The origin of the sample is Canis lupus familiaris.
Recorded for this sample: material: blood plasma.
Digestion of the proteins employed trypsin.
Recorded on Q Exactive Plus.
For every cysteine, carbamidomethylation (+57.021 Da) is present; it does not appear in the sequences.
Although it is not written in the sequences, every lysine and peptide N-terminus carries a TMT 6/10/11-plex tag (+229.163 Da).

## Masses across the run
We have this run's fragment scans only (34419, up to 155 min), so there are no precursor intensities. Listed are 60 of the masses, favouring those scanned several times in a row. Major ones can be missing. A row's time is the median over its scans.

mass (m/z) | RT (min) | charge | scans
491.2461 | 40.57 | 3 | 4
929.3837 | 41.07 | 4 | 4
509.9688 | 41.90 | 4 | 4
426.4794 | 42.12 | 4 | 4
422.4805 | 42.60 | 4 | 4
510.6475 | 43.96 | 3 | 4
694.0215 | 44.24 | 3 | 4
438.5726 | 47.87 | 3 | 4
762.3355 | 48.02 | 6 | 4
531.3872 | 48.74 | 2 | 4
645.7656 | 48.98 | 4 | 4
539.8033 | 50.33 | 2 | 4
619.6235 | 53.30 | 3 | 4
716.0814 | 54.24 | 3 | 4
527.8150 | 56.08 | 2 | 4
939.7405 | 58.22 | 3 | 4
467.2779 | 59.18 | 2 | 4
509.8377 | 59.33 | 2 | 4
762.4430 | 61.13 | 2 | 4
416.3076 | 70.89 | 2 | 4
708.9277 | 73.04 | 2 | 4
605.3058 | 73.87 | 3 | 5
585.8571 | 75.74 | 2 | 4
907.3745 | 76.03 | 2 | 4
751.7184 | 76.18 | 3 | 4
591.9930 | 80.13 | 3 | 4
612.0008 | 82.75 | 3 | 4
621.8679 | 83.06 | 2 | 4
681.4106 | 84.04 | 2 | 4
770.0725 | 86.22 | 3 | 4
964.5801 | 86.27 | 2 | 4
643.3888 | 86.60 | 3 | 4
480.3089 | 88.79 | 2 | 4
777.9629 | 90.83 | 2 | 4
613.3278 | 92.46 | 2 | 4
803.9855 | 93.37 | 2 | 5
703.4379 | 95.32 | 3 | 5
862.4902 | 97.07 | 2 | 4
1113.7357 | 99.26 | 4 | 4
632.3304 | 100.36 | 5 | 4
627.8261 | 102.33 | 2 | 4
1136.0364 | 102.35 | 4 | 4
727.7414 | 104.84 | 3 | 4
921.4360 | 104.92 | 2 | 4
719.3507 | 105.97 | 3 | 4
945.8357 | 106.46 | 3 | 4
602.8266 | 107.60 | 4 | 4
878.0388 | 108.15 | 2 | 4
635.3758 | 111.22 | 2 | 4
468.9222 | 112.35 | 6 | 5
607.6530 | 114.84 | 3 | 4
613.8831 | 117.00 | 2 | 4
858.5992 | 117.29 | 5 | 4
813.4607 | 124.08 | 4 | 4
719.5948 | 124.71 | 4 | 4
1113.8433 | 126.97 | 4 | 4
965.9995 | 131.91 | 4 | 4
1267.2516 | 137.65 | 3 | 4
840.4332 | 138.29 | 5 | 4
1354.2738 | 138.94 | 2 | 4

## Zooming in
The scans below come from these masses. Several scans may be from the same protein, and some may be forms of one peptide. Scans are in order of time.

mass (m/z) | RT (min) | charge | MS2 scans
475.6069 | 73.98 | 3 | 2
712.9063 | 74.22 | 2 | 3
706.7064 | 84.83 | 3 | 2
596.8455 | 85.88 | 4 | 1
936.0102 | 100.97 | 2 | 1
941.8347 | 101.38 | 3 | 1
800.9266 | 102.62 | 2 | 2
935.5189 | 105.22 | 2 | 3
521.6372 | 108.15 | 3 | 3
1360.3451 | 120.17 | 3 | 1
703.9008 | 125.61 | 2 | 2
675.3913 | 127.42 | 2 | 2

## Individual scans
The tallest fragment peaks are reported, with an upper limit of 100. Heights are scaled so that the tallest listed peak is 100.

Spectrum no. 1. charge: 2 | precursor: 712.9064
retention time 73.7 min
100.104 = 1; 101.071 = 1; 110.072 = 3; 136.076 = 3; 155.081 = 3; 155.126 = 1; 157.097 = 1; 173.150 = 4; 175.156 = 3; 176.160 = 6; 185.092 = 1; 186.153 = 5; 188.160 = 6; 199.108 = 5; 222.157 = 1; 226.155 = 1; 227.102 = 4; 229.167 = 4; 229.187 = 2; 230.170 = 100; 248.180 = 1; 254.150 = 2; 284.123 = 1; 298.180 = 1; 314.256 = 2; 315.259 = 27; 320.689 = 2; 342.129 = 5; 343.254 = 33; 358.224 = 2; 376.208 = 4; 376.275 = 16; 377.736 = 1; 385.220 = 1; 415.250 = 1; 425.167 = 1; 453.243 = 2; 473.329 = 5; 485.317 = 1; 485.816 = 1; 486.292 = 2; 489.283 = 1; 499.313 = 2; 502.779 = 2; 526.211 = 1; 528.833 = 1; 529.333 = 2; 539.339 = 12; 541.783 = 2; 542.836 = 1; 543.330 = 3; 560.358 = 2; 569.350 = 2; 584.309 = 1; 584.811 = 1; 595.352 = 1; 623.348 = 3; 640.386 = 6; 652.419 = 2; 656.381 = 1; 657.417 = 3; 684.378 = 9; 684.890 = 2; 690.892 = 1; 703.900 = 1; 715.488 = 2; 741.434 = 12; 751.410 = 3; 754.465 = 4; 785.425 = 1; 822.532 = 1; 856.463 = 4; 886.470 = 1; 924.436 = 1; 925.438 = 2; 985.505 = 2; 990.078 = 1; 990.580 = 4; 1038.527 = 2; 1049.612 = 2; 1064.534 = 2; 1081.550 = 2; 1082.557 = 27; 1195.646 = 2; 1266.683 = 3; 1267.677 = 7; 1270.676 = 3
Top hit: LPEDTTYK
Reliability: 0.99
Source protein: Serotransferrin (INHCA, A0A8C0TKF4)
Peaks accounted for: 136.076 imm. Y, 230.170 intact tag, 315.259 a1, 342.129 internal PED, 343.254 b1, 376.275 y1, 539.339 y2, 541.783 y7++, 569.350 b3, 640.386 y3, 656.381 a4, 684.378 b4, 703.900 prec-H2O++, 741.434 y4, 785.425 b5, 856.463 y5, 886.470 b6, 985.505 y6, 1082.557 y7

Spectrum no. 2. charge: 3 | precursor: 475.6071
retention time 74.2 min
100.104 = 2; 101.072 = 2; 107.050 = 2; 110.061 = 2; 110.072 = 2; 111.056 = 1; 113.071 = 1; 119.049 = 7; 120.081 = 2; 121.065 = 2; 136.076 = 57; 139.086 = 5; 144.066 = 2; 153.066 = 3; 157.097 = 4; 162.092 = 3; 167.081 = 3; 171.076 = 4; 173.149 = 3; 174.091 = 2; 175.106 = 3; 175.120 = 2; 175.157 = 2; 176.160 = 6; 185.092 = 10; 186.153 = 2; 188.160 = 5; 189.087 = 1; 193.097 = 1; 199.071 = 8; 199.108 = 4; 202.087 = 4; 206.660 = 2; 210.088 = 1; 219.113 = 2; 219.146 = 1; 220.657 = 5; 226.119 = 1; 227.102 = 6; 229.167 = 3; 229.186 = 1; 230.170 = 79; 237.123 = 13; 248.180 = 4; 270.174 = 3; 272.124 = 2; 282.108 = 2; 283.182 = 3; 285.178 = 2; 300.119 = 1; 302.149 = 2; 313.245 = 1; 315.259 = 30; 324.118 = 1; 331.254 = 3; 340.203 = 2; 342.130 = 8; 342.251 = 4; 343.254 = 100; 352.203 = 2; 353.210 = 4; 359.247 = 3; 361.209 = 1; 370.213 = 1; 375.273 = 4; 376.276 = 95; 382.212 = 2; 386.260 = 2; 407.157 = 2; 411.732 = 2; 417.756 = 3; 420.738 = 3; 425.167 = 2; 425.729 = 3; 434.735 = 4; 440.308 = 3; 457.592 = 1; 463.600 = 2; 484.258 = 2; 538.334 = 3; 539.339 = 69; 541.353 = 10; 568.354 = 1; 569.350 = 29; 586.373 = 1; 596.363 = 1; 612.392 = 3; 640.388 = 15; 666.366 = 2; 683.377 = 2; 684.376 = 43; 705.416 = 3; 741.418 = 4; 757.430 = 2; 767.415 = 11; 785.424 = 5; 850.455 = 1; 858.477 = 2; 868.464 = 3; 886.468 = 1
Same neutral mass as scan 1, at another charge. Shared peaks include scan 1's b1, b3, b4, b5, b6, y1, y2 and y3.
Top hit: LPEDTTYK
Reliability: 0.99
Source protein: Serotransferrin (INHCA, A0A8C0TKF4)
Peaks accounted for: 136.076 imm. Y, 199.108 internal PE-CO, 227.102 internal PE, 230.170 intact tag, 270.174 y2++, 315.259 a1, 324.118 internal PED-H2O, 342.130 internal PED, 343.254 b1, 359.247 y1-NH3, 376.276 y1, 440.308 b2, 539.339 y2, 541.353 a3, 569.350 b3, 640.388 y3, 666.366 b4-H2O, 684.376 b4, 757.430 a5, 767.415 b5-H2O, 785.424 b5, 858.477 a6, 868.464 b6-H2O, 886.468 b6

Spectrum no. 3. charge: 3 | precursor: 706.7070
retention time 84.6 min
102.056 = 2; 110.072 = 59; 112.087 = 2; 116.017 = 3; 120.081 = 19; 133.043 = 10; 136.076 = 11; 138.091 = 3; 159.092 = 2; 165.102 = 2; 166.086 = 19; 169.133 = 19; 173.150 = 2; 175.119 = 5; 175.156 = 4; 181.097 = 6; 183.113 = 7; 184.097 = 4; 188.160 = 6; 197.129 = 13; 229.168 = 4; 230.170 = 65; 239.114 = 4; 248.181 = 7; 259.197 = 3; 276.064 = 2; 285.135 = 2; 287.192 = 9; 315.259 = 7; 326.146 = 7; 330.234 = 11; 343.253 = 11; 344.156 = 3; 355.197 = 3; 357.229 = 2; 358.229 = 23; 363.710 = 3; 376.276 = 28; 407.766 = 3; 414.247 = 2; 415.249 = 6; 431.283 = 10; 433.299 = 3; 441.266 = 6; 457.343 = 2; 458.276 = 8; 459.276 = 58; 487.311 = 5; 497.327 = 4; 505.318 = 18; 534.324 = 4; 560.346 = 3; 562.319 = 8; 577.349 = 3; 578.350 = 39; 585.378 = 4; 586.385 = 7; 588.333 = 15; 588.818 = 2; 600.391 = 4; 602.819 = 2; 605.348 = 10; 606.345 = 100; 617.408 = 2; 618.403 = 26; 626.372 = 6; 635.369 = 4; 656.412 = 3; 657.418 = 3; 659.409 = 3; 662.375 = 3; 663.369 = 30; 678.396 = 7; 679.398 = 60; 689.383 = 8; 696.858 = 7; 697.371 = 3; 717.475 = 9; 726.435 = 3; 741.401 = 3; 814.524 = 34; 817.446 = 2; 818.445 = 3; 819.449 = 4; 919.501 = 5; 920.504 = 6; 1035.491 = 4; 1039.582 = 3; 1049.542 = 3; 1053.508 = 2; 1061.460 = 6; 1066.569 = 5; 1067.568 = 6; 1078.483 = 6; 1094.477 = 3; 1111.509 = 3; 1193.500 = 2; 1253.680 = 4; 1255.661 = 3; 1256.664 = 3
Top hit: no peptide assigned

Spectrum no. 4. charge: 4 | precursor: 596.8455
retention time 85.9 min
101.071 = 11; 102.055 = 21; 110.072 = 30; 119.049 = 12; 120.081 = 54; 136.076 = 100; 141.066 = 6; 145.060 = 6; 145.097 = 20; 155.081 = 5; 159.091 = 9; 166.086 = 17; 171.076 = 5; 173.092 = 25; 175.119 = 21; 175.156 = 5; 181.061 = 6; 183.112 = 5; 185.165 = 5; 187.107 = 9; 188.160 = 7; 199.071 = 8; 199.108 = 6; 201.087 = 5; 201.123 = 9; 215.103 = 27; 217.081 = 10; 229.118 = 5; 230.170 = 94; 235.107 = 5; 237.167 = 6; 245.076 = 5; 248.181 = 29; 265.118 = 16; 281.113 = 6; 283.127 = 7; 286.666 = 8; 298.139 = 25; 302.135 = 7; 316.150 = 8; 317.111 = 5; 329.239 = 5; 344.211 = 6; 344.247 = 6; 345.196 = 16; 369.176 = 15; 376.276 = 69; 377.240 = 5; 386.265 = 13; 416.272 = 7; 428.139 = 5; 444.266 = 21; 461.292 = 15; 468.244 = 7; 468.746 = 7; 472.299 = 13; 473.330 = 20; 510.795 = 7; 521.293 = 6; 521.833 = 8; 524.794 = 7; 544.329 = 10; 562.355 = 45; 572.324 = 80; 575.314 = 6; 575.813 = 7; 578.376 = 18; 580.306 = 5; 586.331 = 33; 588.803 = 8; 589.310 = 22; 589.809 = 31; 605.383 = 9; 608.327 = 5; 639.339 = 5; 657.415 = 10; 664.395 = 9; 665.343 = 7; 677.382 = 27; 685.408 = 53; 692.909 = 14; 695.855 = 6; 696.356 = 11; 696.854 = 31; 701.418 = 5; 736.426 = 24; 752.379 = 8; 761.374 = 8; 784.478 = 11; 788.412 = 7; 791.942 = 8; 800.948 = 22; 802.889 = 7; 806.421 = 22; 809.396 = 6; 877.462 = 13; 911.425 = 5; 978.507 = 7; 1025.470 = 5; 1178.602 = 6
Top hit: EVQVVESGGDLVKPGGSLR
Reliability: 0.75
Peaks accounted for: 101.071 imm. Q, 102.055 imm. E, 175.119 y1, 230.170 intact tag, 472.299 y7++, 521.833 y8++, 578.376 y9++, 657.415 a4, 664.395 y11++, 685.408 b4, 692.909 y12++, 736.426 y13++, 784.478 b5, 791.942 y14-H2O++, 800.948 y14++

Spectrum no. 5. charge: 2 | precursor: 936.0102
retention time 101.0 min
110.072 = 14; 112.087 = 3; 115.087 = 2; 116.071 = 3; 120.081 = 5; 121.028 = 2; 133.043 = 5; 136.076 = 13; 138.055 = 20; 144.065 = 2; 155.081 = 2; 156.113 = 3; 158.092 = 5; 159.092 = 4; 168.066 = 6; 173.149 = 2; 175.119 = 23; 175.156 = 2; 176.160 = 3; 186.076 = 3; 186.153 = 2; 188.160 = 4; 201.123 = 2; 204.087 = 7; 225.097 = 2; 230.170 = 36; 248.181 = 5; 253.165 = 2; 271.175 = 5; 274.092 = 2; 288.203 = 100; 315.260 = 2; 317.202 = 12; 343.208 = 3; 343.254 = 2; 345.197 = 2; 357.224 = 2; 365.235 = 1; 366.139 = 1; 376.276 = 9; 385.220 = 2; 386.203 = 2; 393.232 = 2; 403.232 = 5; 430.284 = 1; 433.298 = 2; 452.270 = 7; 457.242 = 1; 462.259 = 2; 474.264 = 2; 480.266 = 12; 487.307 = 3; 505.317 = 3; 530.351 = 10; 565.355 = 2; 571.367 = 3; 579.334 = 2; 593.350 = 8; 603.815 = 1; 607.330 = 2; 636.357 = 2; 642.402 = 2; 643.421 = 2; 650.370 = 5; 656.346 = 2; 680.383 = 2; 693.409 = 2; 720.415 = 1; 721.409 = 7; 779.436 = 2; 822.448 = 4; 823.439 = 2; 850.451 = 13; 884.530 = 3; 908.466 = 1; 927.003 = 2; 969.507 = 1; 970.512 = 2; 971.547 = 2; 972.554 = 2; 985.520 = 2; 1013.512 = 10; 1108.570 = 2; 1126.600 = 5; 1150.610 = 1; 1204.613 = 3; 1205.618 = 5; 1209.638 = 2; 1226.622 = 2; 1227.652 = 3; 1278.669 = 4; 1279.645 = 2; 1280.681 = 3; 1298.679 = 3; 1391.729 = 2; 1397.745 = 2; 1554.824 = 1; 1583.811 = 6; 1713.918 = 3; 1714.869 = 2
Top hit: SYLGAEYITAVAN[Deamidated]LR
Reliability: 0.99
Source protein: Serotransferrin (INHCA, A0A8C0TKF4)
Peaks accounted for: 112.087 imm. R-NH3, 136.076 imm. Y, 158.092 y1-NH3, 175.119 y1, 230.170 intact tag, 271.175 y2-NH3, 288.203 y2, 317.202 b1, 385.220 y3-H2O, 386.203 y3-NH3, 403.232 y3, 452.270 a2, 457.242 y4-NH3, 462.259 b2-H2O, 474.264 y4, 480.266 b2, 565.355 a3, 593.350 b3, 650.370 b4, 693.409 a5, 721.409 b5, 850.451 b6, 927.003 prec-H2O++, 985.520 a7, 1013.512 b7, 1126.600 b8, 1150.610 y10, 1204.613 y11-NH3, 1209.638 b9-H2O, 1227.652 b9, 1278.669 y12, 1280.681 b10-H2O, 1298.679 b10, 1397.745 b11, 1554.824 y14, 1583.811 b13

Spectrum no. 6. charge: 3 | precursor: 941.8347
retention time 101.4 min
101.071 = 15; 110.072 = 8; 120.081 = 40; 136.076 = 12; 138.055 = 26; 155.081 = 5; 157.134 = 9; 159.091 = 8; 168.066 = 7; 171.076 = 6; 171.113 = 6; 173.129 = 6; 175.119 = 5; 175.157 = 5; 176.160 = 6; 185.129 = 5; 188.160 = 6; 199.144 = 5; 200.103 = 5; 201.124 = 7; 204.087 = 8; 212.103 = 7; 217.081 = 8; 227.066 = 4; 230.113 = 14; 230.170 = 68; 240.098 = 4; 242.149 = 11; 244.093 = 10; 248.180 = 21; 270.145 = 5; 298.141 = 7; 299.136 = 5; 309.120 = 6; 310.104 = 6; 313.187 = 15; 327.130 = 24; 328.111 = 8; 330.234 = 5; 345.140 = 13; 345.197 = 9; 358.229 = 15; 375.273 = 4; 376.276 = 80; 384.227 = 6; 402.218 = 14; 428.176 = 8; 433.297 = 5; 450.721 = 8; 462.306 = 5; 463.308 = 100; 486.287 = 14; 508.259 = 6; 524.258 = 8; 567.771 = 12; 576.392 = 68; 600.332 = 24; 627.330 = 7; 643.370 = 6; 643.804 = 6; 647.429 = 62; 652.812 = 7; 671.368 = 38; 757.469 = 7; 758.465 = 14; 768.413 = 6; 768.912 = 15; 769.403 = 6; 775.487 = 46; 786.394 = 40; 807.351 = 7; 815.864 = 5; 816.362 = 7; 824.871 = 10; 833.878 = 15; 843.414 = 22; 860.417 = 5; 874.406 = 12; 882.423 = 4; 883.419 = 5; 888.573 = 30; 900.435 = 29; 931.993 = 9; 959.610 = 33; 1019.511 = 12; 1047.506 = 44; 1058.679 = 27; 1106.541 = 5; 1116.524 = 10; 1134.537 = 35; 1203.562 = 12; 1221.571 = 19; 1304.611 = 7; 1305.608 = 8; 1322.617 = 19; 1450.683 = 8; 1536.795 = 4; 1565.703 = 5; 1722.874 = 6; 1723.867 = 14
Top hit: no peptide assigned

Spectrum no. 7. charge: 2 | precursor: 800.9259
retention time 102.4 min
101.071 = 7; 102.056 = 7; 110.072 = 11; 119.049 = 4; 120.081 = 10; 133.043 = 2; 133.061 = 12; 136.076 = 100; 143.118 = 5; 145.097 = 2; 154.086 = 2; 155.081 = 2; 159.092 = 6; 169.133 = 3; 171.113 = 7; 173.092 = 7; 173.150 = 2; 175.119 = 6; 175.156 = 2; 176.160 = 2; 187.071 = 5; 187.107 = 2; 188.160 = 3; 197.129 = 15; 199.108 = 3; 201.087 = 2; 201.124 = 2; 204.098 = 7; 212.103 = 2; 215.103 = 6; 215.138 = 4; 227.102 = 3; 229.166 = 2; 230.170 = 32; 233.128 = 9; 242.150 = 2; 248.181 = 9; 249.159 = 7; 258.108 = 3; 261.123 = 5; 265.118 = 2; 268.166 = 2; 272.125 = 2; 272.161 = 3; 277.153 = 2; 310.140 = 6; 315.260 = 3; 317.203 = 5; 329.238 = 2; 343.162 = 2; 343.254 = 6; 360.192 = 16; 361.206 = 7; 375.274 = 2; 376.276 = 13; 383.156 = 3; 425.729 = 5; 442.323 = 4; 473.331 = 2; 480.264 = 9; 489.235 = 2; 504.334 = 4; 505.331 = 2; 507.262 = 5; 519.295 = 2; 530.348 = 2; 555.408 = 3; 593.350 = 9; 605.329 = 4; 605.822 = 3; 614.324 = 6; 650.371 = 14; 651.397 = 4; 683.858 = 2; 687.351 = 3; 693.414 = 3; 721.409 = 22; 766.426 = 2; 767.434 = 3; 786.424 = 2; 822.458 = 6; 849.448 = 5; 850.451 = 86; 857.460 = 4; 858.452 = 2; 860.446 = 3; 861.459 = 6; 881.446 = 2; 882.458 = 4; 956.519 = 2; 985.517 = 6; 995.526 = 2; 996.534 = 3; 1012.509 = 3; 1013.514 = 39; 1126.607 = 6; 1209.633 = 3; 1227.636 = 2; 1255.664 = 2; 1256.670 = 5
Compared with scan 5, this peptide measures about 270.17 Da lighter. Recurring here: scan 5's b2, b3, b4, b5, b6, b7, b8 and b9. Shifted by that mass: scan 5's y3 to 133.061 (y1 here), y4 to 204.098 (y2 here).
Top hit: SYLGAEYITAVAN
Reliability: 0.99
Source protein: Serotransferrin (INHCA, A0A8C0TKF4)
Peaks accounted for: 102.056 imm. E, 133.061 y1, 136.076 imm. Y, 143.118 internal LG-CO, 145.097 internal TA-CO, 155.081 internal TA-H2O, 171.113 internal LG, 173.092 internal TA, 187.071 y2-NH3, 197.129 internal IT-H2O, 201.087 internal AE, 204.098 y2, 215.138 internal IT, 230.170 intact tag, 242.150 internal LGA, 249.159 internal YL-CO, 258.108 internal GAE, 272.161 internal TAV, 277.153 internal YL, 317.203 b1, 480.264 b2, 593.350 b3, 650.371 b4, 693.414 a5, 721.409 b5, 822.458 a6, 850.451 b6, 985.517 a7, 1013.514 b7, 1126.607 b8, 1209.633 b9-H2O, 1227.636 b9

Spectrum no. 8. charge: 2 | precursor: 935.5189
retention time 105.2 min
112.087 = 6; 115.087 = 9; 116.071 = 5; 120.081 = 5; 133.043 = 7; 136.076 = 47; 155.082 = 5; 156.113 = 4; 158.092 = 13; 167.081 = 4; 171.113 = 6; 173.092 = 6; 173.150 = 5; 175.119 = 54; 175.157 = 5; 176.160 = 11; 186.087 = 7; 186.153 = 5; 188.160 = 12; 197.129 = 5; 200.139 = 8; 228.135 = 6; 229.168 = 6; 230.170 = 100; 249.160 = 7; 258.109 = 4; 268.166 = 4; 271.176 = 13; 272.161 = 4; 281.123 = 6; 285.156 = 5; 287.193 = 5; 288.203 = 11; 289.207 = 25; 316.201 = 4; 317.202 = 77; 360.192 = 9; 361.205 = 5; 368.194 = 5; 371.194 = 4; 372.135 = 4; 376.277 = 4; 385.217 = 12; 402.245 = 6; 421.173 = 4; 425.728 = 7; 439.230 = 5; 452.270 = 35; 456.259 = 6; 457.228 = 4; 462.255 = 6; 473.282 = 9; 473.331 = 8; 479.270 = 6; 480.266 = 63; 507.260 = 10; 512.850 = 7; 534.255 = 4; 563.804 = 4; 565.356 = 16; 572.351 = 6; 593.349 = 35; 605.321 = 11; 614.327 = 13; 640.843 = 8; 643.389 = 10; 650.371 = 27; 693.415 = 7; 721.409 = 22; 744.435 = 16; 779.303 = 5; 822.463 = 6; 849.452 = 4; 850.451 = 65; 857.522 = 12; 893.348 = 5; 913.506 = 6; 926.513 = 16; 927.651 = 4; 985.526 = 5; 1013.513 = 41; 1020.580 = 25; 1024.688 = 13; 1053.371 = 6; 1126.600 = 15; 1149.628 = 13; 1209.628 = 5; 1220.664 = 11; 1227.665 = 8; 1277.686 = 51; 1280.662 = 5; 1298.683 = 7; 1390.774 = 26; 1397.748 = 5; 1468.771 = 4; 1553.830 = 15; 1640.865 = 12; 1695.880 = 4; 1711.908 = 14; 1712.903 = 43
Compared with scan 5, the neutral mass is about 0.98 Da lighter. The peaks in common include that scan's b5, b6, b7, b8, b10, b11, y1 and y2. Moved by the same mass: that scan's y3 to 402.245, y4 to 473.282, y10 to 1149.628, y12 to 1277.686, y14 to 1553.830.
Top hit: SYLGAEYITAVANLR
Reliability: 0.99
Source protein: Serotransferrin (INHCA, A0A8C0TKF4)
Peaks accounted for: 112.087 imm. R-NH3, 136.076 imm. Y, 155.082 internal TA-H2O, 158.092 y1-NH3, 171.113 internal LG, 173.092 internal TA, 175.119 y1, 186.087 internal AN, 200.139 internal NL-CO, 228.135 internal NL, 230.170 intact tag, 258.109 internal GAE, 271.176 y2-NH3, 272.161 internal TAV, 285.156 internal VAN, 288.203 y2, 289.207 a1, 317.202 b1, 371.194 internal LGAE, 385.217 y3-NH3, 402.245 y3, 421.173 internal GAEY, 452.270 a2, 456.259 y4-NH3, 462.255 b2-H2O, 473.282 y4, 480.266 b2, 565.356 a3, 572.351 y5, 593.349 b3, 643.389 y6, 650.371 b4, 693.415 a5, 721.409 b5, 744.435 y7, 850.451 b6, 857.522 y8, 926.513 prec-H2O++, 985.526 a7, 1013.513 b7, 1020.580 y9, 1126.600 b8, 1149.628 y10, 1209.628 b9-H2O, 1220.664 y11, 1277.686 y12, 1280.662 b10-H2O, 1298.683 b10, 1390.774 y13, 1397.748 b11, 1553.830 y14

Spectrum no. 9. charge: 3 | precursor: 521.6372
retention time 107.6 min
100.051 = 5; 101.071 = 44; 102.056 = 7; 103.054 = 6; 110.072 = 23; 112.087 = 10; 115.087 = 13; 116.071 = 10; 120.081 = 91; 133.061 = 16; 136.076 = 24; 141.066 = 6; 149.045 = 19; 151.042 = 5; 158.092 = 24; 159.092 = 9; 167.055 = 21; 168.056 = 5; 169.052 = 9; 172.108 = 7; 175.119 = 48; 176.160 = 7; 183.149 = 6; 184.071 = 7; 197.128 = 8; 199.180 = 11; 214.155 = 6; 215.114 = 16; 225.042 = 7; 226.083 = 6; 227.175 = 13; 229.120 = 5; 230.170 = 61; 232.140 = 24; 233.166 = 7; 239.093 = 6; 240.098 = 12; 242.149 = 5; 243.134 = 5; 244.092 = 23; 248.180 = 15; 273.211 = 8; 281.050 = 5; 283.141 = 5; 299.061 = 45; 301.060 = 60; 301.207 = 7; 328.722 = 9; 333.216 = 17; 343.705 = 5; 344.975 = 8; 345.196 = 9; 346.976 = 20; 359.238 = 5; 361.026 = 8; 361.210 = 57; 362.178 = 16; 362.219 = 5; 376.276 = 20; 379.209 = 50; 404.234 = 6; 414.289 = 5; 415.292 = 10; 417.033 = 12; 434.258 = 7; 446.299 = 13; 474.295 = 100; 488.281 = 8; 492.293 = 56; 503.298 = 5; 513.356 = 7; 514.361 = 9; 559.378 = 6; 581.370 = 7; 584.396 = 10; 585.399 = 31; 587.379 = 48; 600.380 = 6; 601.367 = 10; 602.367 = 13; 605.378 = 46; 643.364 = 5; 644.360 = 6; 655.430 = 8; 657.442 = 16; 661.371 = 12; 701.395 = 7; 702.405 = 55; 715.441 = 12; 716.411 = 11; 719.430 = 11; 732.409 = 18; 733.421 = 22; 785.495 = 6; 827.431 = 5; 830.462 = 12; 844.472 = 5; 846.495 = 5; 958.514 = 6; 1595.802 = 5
Top hit: MLLDQQLLFGR
Reliability: 0.99
Source protein: Serotransferrin (INHCA, A0A8C0TKF4)
Peaks accounted for: 101.071 imm. Q, 112.087 imm. R-NH3, 120.081 imm. F, 158.092 y1-NH3, 175.119 y1, 199.180 internal LL-CO, 214.155 internal QL-CO, 215.114 y2-NH3, 227.175 internal LL, 229.120 internal LD, 230.170 intact tag, 232.140 y2, 242.149 internal QL, 244.092 internal DQ, 333.216 a1, 361.210 b1, 362.178 y3-NH3, 379.209 y3, 446.299 a2, 474.295 b2, 492.293 y4, 559.378 a3, 587.379 b3, 605.378 y5, 702.405 b4, 716.411 y6-NH3, 830.462 b5, 844.472 y7-NH3, 958.514 b6

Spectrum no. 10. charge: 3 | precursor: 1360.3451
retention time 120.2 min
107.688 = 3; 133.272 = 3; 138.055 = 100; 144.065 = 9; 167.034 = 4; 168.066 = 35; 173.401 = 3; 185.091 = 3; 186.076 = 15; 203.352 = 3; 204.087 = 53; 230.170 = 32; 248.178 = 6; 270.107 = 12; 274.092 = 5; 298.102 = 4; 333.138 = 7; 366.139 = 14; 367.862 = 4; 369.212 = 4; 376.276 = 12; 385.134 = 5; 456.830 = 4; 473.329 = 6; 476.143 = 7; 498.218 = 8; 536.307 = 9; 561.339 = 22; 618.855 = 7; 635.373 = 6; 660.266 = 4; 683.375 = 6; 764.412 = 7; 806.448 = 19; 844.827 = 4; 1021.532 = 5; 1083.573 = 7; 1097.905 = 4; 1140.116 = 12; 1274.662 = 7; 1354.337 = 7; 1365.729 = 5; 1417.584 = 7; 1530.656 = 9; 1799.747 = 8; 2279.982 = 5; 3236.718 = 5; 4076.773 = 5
Top hit: unidentified

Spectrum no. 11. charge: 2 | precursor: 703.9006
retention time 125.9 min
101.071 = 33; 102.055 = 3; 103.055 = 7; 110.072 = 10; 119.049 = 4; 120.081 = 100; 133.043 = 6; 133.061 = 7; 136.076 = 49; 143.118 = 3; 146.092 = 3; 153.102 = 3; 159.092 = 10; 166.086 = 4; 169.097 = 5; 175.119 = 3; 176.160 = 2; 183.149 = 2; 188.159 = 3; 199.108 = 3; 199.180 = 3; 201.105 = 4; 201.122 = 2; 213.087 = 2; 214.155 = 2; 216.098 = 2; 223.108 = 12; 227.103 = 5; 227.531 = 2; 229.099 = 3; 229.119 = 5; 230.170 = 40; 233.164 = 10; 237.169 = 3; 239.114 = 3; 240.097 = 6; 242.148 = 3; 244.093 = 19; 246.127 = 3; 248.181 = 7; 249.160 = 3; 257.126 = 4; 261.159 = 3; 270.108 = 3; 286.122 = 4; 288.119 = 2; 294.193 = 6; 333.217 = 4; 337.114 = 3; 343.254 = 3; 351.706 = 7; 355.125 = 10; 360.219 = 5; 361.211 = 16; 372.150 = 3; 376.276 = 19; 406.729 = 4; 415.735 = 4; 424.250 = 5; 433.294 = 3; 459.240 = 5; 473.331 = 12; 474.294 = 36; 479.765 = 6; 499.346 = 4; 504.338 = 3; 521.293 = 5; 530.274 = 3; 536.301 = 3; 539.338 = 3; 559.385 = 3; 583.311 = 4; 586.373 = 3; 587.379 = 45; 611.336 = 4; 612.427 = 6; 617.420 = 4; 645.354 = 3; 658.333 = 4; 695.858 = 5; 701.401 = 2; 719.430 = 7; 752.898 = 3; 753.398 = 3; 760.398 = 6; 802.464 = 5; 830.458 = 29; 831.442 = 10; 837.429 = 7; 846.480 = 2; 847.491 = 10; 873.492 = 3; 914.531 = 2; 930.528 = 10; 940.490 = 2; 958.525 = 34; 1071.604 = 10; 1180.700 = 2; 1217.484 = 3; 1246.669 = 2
Against scan 9, this peptide measures about 156.10 Da lighter. Recurring here: scan 9's b1, b2, b3, b5 and b6. Moved by the same mass: that scan's y3 to 223.108 (y2 here).
Top hit: MLLDQQLLFG
Reliability: 0.99
Source protein: Serotransferrin (INHCA, A0A8C0TKF4)
Peaks accounted for: 101.071 imm. Q, 120.081 imm. F, 223.108 y2, 230.170 intact tag, 333.217 a1, 361.211 b1, 372.150 internal DQQ, 474.294 b2, 559.385 a3, 587.379 b3, 802.464 a5, 830.458 b5, 930.528 a6, 958.525 b6, 1071.604 b7

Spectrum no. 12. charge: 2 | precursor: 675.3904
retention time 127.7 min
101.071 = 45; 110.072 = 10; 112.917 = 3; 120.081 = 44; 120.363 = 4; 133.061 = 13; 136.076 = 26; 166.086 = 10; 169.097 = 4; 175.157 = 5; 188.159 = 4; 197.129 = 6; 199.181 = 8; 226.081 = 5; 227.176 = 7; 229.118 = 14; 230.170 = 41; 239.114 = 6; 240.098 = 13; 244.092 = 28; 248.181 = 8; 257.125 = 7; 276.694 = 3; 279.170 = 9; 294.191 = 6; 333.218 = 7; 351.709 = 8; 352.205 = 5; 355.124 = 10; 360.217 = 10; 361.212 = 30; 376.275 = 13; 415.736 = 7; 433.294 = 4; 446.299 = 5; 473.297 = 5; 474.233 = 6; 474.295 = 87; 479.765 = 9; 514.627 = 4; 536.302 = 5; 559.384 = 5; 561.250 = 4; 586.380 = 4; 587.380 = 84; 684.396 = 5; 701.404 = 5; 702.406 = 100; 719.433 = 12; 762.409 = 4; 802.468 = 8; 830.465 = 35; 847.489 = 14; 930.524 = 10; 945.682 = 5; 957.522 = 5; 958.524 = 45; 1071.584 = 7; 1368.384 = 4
Against scan 11, the neutral mass is about 57.02 Da lighter. Recurring here: that scan's b1, b2, b3, b5 and b6. Moved by the same mass: scan 11's y2 to 166.086 (y1 here).
Top hit: MLLDQQLLF
Reliability: 0.99
Source protein: Serotransferrin (INHCA, A0A8C0TKF4)
Peaks accounted for: 101.071 imm. Q, 120.081 imm. F, 166.086 y1, 199.181 internal LL-CO, 227.176 internal LL, 229.118 internal LD, 230.170 intact tag, 244.092 internal DQ, 257.125 internal QQ, 279.170 y2, 333.218 a1, 361.212 b1, 446.299 a2, 474.295 b2, 559.384 a3, 587.380 b3, 684.396 b4-H2O, 702.406 b4, 802.468 a5, 830.465 b5, 930.524 a6, 958.524 b6

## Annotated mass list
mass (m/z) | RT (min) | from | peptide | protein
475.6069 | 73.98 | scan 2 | LPEDTTYK | INHCA
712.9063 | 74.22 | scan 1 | LPEDTTYK | INHCA
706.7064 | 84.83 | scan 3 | unlabelled | -
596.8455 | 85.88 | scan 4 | EVQVVESGGDLVKPGGSLR (uncertain) | -
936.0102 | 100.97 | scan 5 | SYLGAEYITAVAN[Deamidated]LR | INHCA
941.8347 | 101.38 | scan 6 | unlabelled | -
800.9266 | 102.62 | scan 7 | SYLGAEYITAVAN | INHCA
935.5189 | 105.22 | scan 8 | SYLGAEYITAVANLR | INHCA
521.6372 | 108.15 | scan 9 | MLLDQQLLFGR | INHCA
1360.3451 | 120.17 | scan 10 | unlabelled | -
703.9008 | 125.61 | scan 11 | MLLDQQLLFG | INHCA
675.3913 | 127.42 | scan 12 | MLLDQQLLF | INHCA

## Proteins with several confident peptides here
- Scans 1, 2, 5, 7, 8, 9, 11 and 12: 6 peptides of Serotransferrin (INHCA, A0A8C0TKF4). These scans cover residues 677-687 and 718-740 of its 756 residues.